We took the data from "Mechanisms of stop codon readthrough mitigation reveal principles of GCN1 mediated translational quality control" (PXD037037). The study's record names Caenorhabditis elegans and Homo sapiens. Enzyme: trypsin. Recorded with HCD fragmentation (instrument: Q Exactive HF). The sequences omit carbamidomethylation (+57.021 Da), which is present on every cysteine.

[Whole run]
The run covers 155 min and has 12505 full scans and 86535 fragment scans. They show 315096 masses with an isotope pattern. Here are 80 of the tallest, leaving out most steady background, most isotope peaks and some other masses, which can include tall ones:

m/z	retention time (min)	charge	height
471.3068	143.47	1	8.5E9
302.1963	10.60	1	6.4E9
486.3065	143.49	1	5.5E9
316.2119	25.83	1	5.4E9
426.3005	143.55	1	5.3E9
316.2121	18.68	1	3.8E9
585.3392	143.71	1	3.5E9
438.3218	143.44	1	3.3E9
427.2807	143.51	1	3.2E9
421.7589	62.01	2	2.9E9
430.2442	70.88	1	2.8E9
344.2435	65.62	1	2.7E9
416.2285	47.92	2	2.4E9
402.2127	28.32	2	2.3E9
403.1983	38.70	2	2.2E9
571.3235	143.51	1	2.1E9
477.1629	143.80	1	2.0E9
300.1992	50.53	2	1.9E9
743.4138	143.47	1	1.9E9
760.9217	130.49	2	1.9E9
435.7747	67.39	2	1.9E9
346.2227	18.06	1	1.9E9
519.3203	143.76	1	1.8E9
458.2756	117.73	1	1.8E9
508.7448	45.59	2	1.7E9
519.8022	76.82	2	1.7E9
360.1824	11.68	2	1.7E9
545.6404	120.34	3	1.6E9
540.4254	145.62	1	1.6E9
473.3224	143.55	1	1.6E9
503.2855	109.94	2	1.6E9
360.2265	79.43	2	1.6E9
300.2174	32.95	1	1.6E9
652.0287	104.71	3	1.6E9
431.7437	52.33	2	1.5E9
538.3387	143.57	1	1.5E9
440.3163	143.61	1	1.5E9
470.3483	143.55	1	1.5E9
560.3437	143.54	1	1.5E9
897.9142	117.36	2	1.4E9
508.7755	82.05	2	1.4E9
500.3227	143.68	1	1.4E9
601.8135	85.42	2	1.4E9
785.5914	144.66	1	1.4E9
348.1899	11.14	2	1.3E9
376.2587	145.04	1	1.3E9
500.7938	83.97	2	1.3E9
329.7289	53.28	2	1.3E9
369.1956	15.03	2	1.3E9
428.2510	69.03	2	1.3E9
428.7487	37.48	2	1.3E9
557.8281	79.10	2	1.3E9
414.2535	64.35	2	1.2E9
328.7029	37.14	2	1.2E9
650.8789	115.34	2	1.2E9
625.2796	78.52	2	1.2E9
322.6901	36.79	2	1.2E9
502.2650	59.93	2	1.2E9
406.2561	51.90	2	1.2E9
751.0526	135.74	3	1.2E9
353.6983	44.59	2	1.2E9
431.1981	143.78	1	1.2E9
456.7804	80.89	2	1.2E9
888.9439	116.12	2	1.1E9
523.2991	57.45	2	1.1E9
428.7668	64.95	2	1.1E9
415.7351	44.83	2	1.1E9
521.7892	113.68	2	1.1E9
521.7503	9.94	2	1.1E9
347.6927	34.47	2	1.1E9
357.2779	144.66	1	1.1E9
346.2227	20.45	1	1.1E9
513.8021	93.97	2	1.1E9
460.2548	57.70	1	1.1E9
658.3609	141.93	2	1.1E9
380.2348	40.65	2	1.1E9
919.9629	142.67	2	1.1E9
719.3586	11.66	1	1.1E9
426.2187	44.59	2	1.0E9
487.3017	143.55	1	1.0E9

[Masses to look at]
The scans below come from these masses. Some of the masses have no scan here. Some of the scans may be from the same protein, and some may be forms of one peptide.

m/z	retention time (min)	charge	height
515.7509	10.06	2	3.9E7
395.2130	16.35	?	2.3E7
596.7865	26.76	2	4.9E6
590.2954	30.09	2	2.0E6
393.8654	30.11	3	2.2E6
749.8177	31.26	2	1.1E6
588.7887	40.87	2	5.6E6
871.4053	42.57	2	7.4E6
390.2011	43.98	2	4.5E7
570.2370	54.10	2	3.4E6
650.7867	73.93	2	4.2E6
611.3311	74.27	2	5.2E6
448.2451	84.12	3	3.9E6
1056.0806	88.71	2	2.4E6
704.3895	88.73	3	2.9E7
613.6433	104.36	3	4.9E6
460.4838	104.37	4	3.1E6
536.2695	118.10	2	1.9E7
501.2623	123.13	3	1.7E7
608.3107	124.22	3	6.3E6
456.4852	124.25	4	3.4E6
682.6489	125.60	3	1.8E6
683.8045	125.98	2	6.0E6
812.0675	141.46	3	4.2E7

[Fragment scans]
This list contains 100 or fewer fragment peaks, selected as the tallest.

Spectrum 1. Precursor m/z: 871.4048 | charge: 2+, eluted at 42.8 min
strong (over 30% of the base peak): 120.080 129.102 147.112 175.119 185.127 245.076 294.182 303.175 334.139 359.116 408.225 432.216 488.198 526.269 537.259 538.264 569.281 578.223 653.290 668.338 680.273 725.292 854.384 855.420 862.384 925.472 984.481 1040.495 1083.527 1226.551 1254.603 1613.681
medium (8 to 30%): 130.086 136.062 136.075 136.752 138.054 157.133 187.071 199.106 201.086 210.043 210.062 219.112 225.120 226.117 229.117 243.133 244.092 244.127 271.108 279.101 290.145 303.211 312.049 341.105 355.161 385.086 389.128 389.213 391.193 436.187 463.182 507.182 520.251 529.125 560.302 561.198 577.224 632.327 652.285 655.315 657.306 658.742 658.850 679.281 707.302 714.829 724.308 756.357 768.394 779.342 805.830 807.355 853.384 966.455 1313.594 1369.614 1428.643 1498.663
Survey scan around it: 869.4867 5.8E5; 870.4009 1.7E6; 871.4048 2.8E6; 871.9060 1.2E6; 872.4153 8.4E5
Labelled peaks:
175.119 y_1
290.145 y_2
389.213 y_3
526.269 y_4
655.315 y_5
768.394 y_6
855.420 y_7
984.481 y_8
1083.527 y_9
1254.603 y_11
1369.614 y_12
1498.663 y_13
1613.681 y_14
807.355 y_14^2
244.127 b_2
488.198 b_4
966.455 y_8-H2O
226.117 b_2-H2O
355.161 b_3-H2O
862.384 prec-H2O^2
Peptide call: KDEDGNVESIEHVDR
How sure: high
Source protein: Endonuclease/exonuclease/phosphatase family protein (C01B10.3, Q17543)

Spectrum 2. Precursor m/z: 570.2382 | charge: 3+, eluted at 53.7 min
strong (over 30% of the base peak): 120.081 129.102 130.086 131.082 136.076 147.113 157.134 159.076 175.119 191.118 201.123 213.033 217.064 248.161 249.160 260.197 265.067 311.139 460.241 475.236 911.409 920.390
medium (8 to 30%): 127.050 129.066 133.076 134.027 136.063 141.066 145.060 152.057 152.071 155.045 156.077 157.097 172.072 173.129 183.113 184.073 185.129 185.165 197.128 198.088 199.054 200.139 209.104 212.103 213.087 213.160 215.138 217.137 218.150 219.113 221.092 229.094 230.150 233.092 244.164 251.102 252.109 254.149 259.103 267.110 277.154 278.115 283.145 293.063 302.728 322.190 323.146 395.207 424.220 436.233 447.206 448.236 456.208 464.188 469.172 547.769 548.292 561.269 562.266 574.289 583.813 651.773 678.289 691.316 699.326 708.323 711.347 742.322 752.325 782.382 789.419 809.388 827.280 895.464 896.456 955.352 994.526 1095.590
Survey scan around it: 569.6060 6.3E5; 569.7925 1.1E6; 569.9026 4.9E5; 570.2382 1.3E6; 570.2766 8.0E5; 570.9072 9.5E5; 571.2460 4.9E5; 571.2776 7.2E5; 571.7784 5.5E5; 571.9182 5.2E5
Labelled peaks: -
Peptide call: none found

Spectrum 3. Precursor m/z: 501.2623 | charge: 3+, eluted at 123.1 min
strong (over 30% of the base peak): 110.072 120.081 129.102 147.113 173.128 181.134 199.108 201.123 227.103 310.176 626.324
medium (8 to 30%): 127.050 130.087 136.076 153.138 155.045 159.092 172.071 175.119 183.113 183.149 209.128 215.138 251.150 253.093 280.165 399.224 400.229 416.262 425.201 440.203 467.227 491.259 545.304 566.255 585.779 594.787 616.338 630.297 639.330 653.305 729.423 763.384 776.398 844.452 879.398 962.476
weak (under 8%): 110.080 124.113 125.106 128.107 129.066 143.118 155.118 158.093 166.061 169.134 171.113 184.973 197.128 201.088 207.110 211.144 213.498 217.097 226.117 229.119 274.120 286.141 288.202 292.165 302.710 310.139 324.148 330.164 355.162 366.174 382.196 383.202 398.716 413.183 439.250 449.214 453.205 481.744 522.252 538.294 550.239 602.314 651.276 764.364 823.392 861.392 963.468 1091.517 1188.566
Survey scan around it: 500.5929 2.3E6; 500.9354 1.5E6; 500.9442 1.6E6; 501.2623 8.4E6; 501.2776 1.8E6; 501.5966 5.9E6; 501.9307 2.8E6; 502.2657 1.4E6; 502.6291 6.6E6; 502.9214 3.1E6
Labelled peaks:
147.113 y_1
310.176 y_2
425.201 y_3
538.294 y_4
639.330 y_5
776.398 y_6
962.476 y_7
481.744 y_7^2
1091.517 y_8
1188.566 y_9
594.787 y_9^2
201.123 b_2
129.102 y_1-H2O
130.087 y_1-NH3
292.165 y_2-H2O
585.779 y_9-H2O^2
183.113 b_2-H2O
173.128 a_2
330.164 int(TLD)
413.183 int(PEW)
467.227 int(HTLD)
550.239 int(PEWH)
110.072 immonium H
136.076 immonium Y
159.092 immonium W
Peptide call: LSLPEWHTLDYK
How sure: high
Source protein: Nsp1_C domain-containing protein (npp-11, O01576)

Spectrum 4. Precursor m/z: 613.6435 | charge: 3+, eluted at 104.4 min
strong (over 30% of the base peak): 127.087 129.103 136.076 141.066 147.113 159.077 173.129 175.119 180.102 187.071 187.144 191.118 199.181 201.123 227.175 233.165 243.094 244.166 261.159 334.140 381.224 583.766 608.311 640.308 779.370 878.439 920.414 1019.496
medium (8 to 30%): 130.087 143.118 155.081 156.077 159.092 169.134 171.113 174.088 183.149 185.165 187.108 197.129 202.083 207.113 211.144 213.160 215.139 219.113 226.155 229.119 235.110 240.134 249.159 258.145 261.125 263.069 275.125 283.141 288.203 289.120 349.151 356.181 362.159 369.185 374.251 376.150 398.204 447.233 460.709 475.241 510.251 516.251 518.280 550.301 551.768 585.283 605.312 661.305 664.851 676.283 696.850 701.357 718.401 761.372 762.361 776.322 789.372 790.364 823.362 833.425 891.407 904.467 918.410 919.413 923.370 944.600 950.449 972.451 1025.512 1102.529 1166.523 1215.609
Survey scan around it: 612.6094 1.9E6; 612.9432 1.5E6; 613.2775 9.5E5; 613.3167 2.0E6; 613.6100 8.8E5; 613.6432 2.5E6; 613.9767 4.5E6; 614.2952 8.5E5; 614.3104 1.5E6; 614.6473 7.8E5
Labelled peaks:
147.113 y_1
244.166 y_2
381.224 y_3
191.118 y_3^2
518.280 y_4
605.312 y_5
718.401 y_6
833.425 y_7
904.467 y_8
1019.496 y_9
510.251 y_9^2
1166.523 y_10
583.766 y_10^2
640.308 y_11^2
696.850 y_12^2
187.071 b_2
334.140 b_3
129.103 y_1-H2O
130.087 y_1-NH3
226.155 y_2-H2O
1102.529 y_10-CH4SO
551.768 y_10-CH4SO^2
1215.609 y_11-CH4SO
608.311 y_11-CH4SO^2
664.851 y_12-CH4SO^2
789.372 b_14-H2O^2
159.077 a_2
362.159 int(SHH)
475.241 int(LSHH)
Peptide call: GEFIILM[+15.9949]DADLSHHPK
How sure: high
Source protein: Dolichol-phosphate mannosyltransferase subunit 1 (dpm-1, Q9TYJ7)

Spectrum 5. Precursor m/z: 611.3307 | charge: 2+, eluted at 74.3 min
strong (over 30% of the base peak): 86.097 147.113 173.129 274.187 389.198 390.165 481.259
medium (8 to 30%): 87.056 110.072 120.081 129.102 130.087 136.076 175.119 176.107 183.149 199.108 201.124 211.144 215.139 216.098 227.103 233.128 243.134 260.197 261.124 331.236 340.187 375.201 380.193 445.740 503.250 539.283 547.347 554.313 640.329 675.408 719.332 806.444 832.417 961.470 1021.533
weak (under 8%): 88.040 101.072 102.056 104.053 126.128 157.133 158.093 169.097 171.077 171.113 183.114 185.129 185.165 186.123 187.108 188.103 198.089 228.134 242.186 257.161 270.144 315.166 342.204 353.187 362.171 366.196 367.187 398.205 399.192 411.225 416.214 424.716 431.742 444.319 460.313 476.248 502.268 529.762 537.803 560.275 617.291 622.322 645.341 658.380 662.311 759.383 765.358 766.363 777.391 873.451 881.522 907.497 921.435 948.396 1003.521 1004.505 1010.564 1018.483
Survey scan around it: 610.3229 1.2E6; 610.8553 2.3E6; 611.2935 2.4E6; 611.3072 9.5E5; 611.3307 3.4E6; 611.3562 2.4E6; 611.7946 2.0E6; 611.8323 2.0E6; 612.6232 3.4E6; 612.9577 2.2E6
Labelled peaks:
147.113 y_1
260.197 y_2
460.313 y_4
547.347 y_5
675.408 y_6
806.444 y_7
907.497 y_8
1021.533 y_9
201.124 b_2
315.166 b_3
416.214 b_4
129.102 y_1-H2O
130.087 y_1-NH3
242.186 y_2-H2O
658.380 y_6-NH3
445.740 y_8-NH3^2
1003.521 y_9-H2O
1004.505 y_9-NH3
502.268 y_9-H2O^2
183.114 b_2-H2O
398.205 b_4-H2O
173.129 a_2
86.097 immonium L/I
87.056 immonium N
101.072 immonium Q
104.053 immonium M
Peptide call: SLNTMQSTVLK
How sure: high
Source protein: Nsp1_C domain-containing protein (npp-11, O01576)

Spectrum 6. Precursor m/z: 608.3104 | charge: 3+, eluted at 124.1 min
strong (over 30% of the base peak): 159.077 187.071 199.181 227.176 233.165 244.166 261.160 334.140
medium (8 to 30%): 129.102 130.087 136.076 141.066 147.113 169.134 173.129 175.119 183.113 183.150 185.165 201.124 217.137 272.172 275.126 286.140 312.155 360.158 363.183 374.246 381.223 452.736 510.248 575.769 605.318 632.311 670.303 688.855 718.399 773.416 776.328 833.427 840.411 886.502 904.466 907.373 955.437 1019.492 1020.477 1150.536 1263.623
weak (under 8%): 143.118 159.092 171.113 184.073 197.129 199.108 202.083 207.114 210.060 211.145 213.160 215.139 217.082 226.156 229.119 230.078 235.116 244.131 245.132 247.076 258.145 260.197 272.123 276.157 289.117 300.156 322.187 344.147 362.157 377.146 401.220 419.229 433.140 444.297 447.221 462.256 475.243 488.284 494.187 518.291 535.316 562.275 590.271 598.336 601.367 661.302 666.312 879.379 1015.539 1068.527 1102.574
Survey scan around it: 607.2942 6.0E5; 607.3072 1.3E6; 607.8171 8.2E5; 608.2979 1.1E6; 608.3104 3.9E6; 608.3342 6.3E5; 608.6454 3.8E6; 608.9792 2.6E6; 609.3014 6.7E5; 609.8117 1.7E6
Relative to scan 4, this peptide measures about 16.00 Da lighter. Recurring here: that scan's y_2, y_3, y_5, y_6, y_7, y_8, y_9 and y_9^2. Shifted by that mass, divided by the ion's charge: scan 4's y_10 to 1150.536, y_10^2 to 575.769, y_11^2 to 632.311, y_12^2 to 688.855.
Labelled peaks:
147.113 y_1
244.166 y_2
381.223 y_3
605.318 y_5
718.399 y_6
833.427 y_7
904.466 y_8
452.736 y_8^2
1019.492 y_9
510.248 y_9^2
1150.536 y_10
575.769 y_10^2
1263.623 y_11
632.311 y_11^2
688.855 y_12^2
187.071 b_2
334.140 b_3
447.221 b_4
129.102 y_1-H2O
130.087 y_1-NH3
226.156 y_2-H2O
159.077 a_2
419.229 a_4
300.156 int(ADL)
344.147 int(SHH-H2O)
360.158 int(LMD)
362.157 int(SHH)
374.246 int(FII)
433.140 int(MDAD)
475.243 int(LSHH)
Peptide call: GEFIILMDADLSHHPK
How sure: high
Source protein: Dolichol-phosphate mannosyltransferase subunit 1 (dpm-1, Q9TYJ7)
Looks chimeric with: LSELGDLLAER (2+, m/z 608.33): y_1 175.119, b_2 201.124, y_4 488.284, y_5 601.367, y_7 773.416, y_8 886.502, y_9 1015.539, y_10 1102.574

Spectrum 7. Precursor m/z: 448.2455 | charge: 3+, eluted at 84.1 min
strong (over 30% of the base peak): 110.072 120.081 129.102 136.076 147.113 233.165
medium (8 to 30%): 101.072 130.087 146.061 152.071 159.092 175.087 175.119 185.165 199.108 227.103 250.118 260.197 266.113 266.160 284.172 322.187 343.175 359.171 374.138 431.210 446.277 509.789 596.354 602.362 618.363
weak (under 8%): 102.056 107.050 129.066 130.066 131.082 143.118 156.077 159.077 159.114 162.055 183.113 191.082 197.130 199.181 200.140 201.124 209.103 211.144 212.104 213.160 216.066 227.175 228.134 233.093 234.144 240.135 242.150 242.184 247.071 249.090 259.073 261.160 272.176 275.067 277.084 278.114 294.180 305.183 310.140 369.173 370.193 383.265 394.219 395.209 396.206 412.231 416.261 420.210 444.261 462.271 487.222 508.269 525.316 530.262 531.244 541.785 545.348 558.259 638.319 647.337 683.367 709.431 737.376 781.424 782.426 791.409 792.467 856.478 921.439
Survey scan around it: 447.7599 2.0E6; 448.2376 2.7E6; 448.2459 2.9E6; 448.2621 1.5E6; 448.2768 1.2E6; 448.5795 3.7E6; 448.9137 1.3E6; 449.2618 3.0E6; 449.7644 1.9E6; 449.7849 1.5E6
Labelled peaks:
147.113 y_1
284.172 y_2
412.231 y_3
525.316 y_4
596.354 y_5
709.431 y_6
856.478 y_7
541.785 y_9^2
261.160 b_2
129.102 y_1-H2O
130.087 y_1-NH3
266.160 y_2-H2O
394.219 y_3-H2O
395.209 y_3-NH3
509.789 y_9-CH4SO^2
233.165 a_2
374.138 int(PEM[+15.9949])
487.222 int(IPEM[+15.9949])
558.259 int(PEM[+15.9949]IA)
101.072 immonium Q
102.056 immonium E
110.072 immonium H
120.081 immonium F
Peptide call: FIPEM[+15.9949]IALQHK
How sure: high
Source protein: Dolichol-phosphate mannosyltransferase subunit 1 (dpm-1, Q9TYJ7)

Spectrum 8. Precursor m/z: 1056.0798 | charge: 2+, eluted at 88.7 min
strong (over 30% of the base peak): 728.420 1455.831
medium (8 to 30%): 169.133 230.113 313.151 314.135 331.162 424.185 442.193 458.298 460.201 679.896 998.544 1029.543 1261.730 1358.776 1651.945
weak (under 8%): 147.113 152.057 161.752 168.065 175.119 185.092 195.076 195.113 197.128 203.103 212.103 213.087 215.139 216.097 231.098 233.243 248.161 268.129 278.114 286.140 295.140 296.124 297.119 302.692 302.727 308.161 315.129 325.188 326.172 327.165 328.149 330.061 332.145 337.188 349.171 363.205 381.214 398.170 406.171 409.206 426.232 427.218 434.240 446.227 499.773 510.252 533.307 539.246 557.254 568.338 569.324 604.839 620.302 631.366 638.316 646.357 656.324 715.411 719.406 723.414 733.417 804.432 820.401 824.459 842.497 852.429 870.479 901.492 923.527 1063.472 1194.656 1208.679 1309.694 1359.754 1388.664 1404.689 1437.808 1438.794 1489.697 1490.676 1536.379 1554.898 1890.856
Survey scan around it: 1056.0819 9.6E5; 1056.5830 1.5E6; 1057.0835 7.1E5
Labelled peaks:
147.113 y_1
248.161 y_2
458.298 y_4
723.414 y_6
824.459 y_7
923.527 y_8
1261.730 y_12
631.366 y_12^2
1358.776 y_13
679.896 y_13^2
1455.831 y_14
728.420 y_14^2
1554.898 y_15
1651.945 y_16
231.098 b_2
332.145 b_3
460.201 b_4
557.254 b_5
656.324 b_6
568.338 y_5-H2O
569.324 y_5-NH3
1437.808 y_14-H2O
1438.794 y_14-NH3
719.406 y_14-H2O^2
213.087 b_2-H2O
314.135 b_3-H2O
442.193 b_4-H2O
539.246 b_5-H2O
638.316 b_6-H2O
203.103 a_2
169.133 int(PV-CO)
195.113 int(PP)
197.128 int(PV)
212.103 int(TQ-H2O)
215.139 int(IT)
230.113 int(TQ)
313.151 int(TTQ-H2O)
325.188 int(QPV)
327.165 int(TQP)
331.162 int(TTQ)
337.188 int(PPAA)
363.205 int(PPPA)
426.232 int(TQPV)
434.240 int(PPPAA)
533.307 int(PPPAAV)
Peptide call: ETTQPVPPPAAVVTHQPITK
How sure: high
Source protein: SH3 domain-containing protein (eps-8, A0A4V6M3U0)

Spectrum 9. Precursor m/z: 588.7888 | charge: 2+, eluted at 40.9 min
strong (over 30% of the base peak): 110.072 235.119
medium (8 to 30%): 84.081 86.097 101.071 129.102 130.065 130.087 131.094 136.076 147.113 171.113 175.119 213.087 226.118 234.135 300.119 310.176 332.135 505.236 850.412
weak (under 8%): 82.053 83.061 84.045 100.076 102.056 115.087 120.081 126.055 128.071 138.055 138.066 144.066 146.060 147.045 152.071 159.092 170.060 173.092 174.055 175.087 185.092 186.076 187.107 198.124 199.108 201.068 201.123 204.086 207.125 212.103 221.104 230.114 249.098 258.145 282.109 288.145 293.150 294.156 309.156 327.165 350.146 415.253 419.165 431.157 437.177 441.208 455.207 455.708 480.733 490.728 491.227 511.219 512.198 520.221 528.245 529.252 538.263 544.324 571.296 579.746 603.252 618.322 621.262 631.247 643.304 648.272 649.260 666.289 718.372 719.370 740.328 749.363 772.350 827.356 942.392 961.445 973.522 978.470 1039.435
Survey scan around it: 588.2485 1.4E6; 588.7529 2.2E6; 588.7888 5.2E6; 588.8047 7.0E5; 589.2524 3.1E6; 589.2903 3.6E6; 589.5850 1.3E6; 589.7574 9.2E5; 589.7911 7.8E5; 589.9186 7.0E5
Labelled peaks:
175.119 y_1
505.236 y_4
618.322 y_5
749.363 y_6
850.412 y_7
978.470 y_8
538.263 y_9^2
199.108 b_2
327.165 b_3
961.445 y_8-NH3
480.733 y_8-H2O^2
309.156 b_3-H2O
171.113 a_2
84.045 immonium E-H2O
86.097 immonium L/I
101.071 immonium Q
102.056 immonium E
Peptide call: TPQTMISNER
How sure: fairly high
Source protein: CUB-like domain-containing protein (C17H12.8, O45078)

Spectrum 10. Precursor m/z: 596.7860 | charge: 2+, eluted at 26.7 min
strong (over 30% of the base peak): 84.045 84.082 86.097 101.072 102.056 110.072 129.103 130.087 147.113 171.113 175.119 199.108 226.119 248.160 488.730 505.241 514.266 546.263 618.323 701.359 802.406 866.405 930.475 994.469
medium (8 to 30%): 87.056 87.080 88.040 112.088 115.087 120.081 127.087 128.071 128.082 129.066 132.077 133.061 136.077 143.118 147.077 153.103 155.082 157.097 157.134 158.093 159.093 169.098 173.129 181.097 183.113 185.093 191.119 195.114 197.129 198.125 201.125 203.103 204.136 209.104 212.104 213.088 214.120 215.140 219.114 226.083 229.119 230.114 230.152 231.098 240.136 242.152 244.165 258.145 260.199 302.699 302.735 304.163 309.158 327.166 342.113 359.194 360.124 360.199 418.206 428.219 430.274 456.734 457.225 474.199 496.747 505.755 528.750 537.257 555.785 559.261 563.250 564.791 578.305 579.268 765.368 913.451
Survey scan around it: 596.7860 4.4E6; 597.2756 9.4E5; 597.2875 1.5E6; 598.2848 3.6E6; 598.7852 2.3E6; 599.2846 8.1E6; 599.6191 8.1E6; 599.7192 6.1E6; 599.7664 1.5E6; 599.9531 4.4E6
Relative to scan 9, this peptide measures about 15.99 Da heavier. Recurring here: scan 9's b_2, b_3, y_1, y_4 and y_5. Shifted by that mass, divided by the ion's charge: scan 9's y_6 to 765.368, y_7 to 866.405, y_8 to 994.469, y_9^2 to 546.263.
Labelled peaks:
175.119 y_1
304.163 y_2
418.206 y_3
505.241 y_4
618.323 y_5
765.368 y_6
866.405 y_7
994.469 y_8
546.263 y_9^2
199.108 b_2
327.166 b_3
428.219 b_4
158.093 y_1-NH3
701.359 y_6-CH4SO
802.406 y_7-CH4SO
488.730 y_8-H2O^2
514.266 y_9-CH4SO^2
537.257 y_9-H2O^2
181.097 b_2-H2O
309.158 b_3-H2O
171.113 a_2
564.791 prec-CH4SO^2
84.045 immonium E-H2O
86.097 immonium L/I
87.056 immonium N
101.072 immonium Q
102.056 immonium E
112.088 immonium R-NH3
Peptide call: TPQTM[+15.9949]ISNER
How sure: high
Source protein: CUB-like domain-containing protein (C17H12.8, O45078)

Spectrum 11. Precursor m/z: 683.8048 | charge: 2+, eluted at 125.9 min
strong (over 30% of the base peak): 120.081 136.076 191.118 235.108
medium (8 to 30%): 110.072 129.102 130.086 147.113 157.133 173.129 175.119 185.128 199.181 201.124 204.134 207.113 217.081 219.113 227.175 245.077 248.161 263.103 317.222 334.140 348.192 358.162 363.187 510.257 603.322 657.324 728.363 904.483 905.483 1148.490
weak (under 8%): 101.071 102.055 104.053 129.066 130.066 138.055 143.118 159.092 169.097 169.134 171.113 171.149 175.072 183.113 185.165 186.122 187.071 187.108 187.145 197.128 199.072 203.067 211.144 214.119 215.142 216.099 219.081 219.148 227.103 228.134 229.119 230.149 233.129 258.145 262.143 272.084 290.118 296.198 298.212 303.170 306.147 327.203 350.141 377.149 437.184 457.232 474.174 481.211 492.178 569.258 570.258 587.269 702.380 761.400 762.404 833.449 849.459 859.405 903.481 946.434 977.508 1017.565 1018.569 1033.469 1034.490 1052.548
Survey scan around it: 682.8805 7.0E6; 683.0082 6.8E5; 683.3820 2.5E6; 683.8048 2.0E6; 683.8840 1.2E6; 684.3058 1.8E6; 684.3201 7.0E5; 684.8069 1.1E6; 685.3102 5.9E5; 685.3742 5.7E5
Labelled peaks:
147.113 y_1
248.161 y_2
363.187 y_3
510.257 y_4
657.324 y_5
728.363 y_6
859.405 y_7
946.434 y_8
1033.469 y_9
1148.490 y_10
219.113 b_2
334.140 b_3
129.102 y_1-H2O
130.086 y_1-NH3
230.149 y_2-H2O
191.118 a_2
306.147 a_3
290.118 int(SMA)
377.149 int(SSMA)
437.184 int(SMAF)
481.211 int(AFFD)
104.053 immonium M
120.081 immonium F
Peptide call: AFDSSMAFFDTK
How sure: high
Source protein: Endonuclease/exonuclease/phosphatase family protein (C01B10.3, Q17543)
Looks chimeric with: DEIVVEGNDVQFVSQAAAR (3+, m/z 683.01): y_1 175.119, b_2 245.077, b_3 358.162, b_4 457.232, y_6 603.322, y_8 849.459

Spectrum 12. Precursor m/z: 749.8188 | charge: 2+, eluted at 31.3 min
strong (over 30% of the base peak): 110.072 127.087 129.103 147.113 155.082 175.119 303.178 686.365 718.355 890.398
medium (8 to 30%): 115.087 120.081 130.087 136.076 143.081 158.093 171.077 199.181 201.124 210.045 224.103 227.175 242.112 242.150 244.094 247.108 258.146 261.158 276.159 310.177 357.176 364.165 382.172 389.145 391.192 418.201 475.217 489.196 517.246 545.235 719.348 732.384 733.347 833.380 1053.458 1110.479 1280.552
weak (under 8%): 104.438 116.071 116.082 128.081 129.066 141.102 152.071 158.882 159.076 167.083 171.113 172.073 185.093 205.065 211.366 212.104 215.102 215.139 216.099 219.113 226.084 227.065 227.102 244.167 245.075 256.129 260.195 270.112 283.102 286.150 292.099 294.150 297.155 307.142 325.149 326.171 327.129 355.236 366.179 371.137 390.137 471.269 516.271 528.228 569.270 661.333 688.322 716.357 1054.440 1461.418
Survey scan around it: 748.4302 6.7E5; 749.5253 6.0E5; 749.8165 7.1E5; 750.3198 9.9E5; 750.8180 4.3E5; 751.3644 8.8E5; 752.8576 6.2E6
Labelled peaks:
175.119 y_1
303.178 y_2
418.201 y_3
661.333 y_6
718.355 y_7
833.380 y_8
890.398 y_9
1053.458 y_10
1110.479 y_11
155.082 b_2
242.112 b_3
389.145 b_4
158.093 y_1-NH3
286.150 y_2-NH3
1280.552 y_13-CH4SO
224.103 b_3-H2O
325.149 b_4-CH4SO
371.137 b_4-H2O
382.172 b_5-CH4SO
545.235 b_6-CH4SO
127.087 a_2
292.099 int(SM[+15.9949]G)
136.076 immonium Y
Peptide call: GPSM[+15.9949]GYGN[+0.9840]GGSVDQR
How sure: high
Source protein: SH3 domain-containing protein (eps-8, A0A4V6M3U0)

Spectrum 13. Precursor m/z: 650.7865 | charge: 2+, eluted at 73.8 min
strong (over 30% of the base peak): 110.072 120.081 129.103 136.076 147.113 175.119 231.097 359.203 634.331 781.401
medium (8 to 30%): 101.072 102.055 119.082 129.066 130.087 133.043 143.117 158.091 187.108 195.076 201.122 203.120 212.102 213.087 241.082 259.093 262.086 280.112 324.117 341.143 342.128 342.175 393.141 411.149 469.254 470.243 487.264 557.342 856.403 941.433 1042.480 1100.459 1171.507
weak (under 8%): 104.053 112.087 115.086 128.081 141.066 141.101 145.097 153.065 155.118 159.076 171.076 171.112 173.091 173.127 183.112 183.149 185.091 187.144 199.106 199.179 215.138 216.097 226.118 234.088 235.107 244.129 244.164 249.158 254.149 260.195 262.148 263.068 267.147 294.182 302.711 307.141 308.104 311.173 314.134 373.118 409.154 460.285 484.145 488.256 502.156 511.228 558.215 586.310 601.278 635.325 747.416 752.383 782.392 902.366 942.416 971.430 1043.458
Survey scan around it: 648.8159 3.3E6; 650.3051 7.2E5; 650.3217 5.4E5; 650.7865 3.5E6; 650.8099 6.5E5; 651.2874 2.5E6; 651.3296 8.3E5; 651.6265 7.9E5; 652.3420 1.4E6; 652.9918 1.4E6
Labelled peaks:
175.119 y_1
262.148 y_2
359.203 y_3
487.264 y_4
634.331 y_5
781.401 y_6
941.433 y_7
1042.480 y_8
259.093 b_2
158.091 y_1-NH3
342.175 y_3-NH3
469.254 y_4-H2O
241.082 b_2-H2O
342.128 b_3-H2O
502.156 b_4-H2O
102.055 a_1
231.097 a_2
185.091 int(PS)
226.118 int(QP)
262.086 int(TC)
409.154 int(TCF)
101.072 immonium Q
112.087 immonium R-NH3
120.081 immonium F
133.043 immonium C(cam)
Peptide call: EETCFFQPSR
How sure: high
Source protein: Endonuclease/exonuclease/phosphatase family protein (C01B10.3, Q17543)

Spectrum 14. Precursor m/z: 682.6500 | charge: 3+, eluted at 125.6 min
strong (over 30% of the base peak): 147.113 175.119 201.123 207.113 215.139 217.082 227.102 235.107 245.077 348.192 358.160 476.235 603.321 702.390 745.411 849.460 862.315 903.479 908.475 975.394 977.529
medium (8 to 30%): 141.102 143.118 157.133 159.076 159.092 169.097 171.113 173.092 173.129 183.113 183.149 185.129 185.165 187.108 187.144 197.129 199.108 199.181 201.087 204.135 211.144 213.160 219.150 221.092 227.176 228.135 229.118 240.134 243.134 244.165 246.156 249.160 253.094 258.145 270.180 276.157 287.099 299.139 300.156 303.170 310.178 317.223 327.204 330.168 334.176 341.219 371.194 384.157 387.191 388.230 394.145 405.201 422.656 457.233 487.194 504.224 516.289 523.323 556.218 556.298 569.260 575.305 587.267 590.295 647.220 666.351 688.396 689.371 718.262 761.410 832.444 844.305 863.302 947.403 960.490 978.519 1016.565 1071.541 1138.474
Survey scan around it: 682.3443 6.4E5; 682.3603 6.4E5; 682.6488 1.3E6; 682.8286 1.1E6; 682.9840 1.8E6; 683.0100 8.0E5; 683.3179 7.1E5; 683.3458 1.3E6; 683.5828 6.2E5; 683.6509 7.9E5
Labelled peaks:
147.113 y_1
276.157 y_2
405.201 y_3
476.235 y_4
575.305 y_5
688.396 y_6
745.411 y_7
908.475 y_8
1071.541 y_9
253.094 b_2
487.194 b_4
647.220 b_5
718.262 b_6
862.315 b_8
975.394 b_9
1138.474 b_10
258.145 y_2-H2O
387.191 y_3-H2O
394.145 b_7-H2O^2
844.305 b_8-H2O
422.656 b_8-H2O^2
947.403 a_9
270.180 int(GLV)
300.156 int(VAE)
334.176 int(GLY)
341.219 int(GLVA)
384.157 int(YYG)
Peptide call: HDSFCASGLYYGLVAEEK
How sure: high
Source protein: Endonuclease/exonuclease/phosphatase family protein (C01B10.3, Q17543)
Looks chimeric with: DEIVVEGNDVQFVSQAAAR (3+, m/z 683.01): y_1 175.119, b_2 245.077, y_2 246.156, b_3 358.160, y_4 388.230, b_4 457.233, y_5 516.289, b_5 556.298, y_6 603.321, y_7 702.390, y_8 849.460

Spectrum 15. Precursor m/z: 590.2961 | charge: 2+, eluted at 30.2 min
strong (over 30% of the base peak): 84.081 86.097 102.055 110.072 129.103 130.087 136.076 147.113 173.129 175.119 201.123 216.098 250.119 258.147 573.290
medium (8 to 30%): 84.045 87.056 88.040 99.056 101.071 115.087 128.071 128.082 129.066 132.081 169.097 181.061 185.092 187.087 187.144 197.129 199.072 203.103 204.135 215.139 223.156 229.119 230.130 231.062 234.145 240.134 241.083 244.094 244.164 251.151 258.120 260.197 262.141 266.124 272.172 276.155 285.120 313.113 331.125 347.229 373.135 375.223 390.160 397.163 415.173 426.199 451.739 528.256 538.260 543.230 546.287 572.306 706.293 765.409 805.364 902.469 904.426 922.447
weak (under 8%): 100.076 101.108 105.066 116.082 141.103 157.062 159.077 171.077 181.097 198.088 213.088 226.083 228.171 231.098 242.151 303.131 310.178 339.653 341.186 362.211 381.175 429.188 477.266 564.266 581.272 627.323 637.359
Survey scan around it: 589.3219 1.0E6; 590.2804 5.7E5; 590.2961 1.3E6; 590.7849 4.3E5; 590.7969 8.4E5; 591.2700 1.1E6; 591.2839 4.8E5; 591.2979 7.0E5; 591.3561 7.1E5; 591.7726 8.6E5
Labelled peaks:
147.113 y_1
276.155 y_2
375.223 y_3
637.359 y_5
765.409 y_6
902.469 y_7
451.739 y_7^2
415.173 b_3
543.230 b_4
706.293 b_5
805.364 b_6
904.426 b_7
129.103 y_1-H2O
130.087 y_1-NH3
258.147 y_2-H2O
310.178 y_5-H2O^2
397.163 b_3-H2O
87.056 a_1
250.119 a_2
429.188 int(YHQ)
528.256 int(HQYV)
84.045 immonium E-H2O
84.081 immonium K-NH3
101.071 immonium Q
101.108 immonium K
102.055 immonium E
110.072 immonium H
136.076 immonium Y
Peptide call: NYHQYVVEK
How sure: high
Source protein: 1-phosphatidylinositol-5-phosphate 4-kinase (ppk-2, Q9BL73)

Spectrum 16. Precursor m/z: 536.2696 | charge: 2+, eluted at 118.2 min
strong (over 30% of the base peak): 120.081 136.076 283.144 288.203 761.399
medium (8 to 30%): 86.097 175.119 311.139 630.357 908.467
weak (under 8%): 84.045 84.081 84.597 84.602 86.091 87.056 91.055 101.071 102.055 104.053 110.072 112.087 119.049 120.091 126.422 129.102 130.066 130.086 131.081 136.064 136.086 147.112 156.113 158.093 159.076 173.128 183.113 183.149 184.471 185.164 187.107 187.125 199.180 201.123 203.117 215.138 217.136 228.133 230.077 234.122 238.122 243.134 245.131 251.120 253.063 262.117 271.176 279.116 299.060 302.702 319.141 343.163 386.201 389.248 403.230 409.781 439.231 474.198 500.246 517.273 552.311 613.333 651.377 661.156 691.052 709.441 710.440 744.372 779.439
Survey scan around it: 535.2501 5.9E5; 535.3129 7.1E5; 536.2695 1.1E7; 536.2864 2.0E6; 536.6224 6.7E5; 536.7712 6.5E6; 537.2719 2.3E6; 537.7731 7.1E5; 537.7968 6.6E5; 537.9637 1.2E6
Labelled peaks:
175.119 y_1
288.203 y_2
403.230 y_3
517.273 y_4
630.357 y_5
761.399 y_6
908.467 y_7
311.139 b_2
158.093 y_1-NH3
271.176 y_2-NH3
386.201 y_3-NH3
500.246 y_4-NH3
613.333 y_5-NH3
744.372 y_6-NH3
283.144 a_2
217.136 int(ML-CO)
228.133 int(LN)
230.077 int(ND)
245.131 int(ML)
251.120 int(FM-CO)
279.116 int(FM)
343.163 int(LND)
86.097 immonium L/I
87.056 immonium N
104.053 immonium M
112.087 immonium R-NH3
120.081 immonium F
136.076 immonium Y
Peptide call: YFMLNDLR
How sure: high
Source protein: CUB-like domain-containing protein (C17H12.8, O45078)

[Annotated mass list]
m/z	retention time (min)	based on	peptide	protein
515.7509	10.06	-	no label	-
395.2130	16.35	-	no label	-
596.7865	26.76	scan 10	TPQTM[+15.9949]ISNER	C17H12.8
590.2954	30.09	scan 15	NYHQYVVEK	ppk-2
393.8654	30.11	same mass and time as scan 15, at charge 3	NYHQYVVEK	ppk-2
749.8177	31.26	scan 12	GPSM[+15.9949]GYGN[+0.9840]GGSVDQR	eps-8
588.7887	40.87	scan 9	TPQTMISNER	C17H12.8
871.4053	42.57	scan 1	KDEDGNVESIEHVDR	C01B10.3
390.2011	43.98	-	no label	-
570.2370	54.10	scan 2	no label	-
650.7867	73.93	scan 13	EETCFFQPSR	C01B10.3
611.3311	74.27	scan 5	SLNTMQSTVLK	npp-11
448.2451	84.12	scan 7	FIPEM[+15.9949]IALQHK	dpm-1
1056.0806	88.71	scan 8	ETTQPVPPPAAVVTHQPITK	eps-8
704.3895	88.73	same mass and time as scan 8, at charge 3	ETTQPVPPPAAVVTHQPITK	eps-8
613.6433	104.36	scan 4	GEFIILM[+15.9949]DADLSHHPK	dpm-1
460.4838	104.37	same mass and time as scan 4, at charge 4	GEFIILM[+15.9949]DADLSHHPK	dpm-1
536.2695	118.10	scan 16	YFMLNDLR	C17H12.8
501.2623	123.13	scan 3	LSLPEWHTLDYK	npp-11
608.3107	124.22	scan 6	GEFIILMDADLSHHPK	dpm-1
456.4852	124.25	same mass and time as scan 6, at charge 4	GEFIILMDADLSHHPK	dpm-1
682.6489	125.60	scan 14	HDSFCASGLYYGLVAEEK	C01B10.3
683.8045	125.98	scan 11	AFDSSMAFFDTK	C01B10.3
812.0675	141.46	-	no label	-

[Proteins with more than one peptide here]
- Scans 1, 11, 13 and 14: 4 peptides of Endonuclease/exonuclease/phosphatase family protein (C01B10.3, Q17543). These scans cover residues 76-87, 260-274, 323-332 and 368-385 of its 402 residues.
- Scans 3 and 5: 2 peptides of Nsp1_C domain-containing protein (npp-11, O01576). These scans cover residues 690-701 and 743-753 of its 805 residues.
- Scans 4, 6 and 7: 2 peptides of Dolichol-phosphate mannosyltransferase subunit 1 (dpm-1, Q9TYJ7). These scans cover residues 89-115 of its 239 residues.
- Scans 8 and 12: 2 peptides of SH3 domain-containing protein (eps-8, A0A4V6M3U0). These scans cover residues 82-96 and 569-588 of its 943 residues.
- Scans 9, 10 and 16: 2 peptides of CUB-like domain-containing protein (C17H12.8, O45078). These scans cover residues 146-153 and 159-168 of its 348 residues.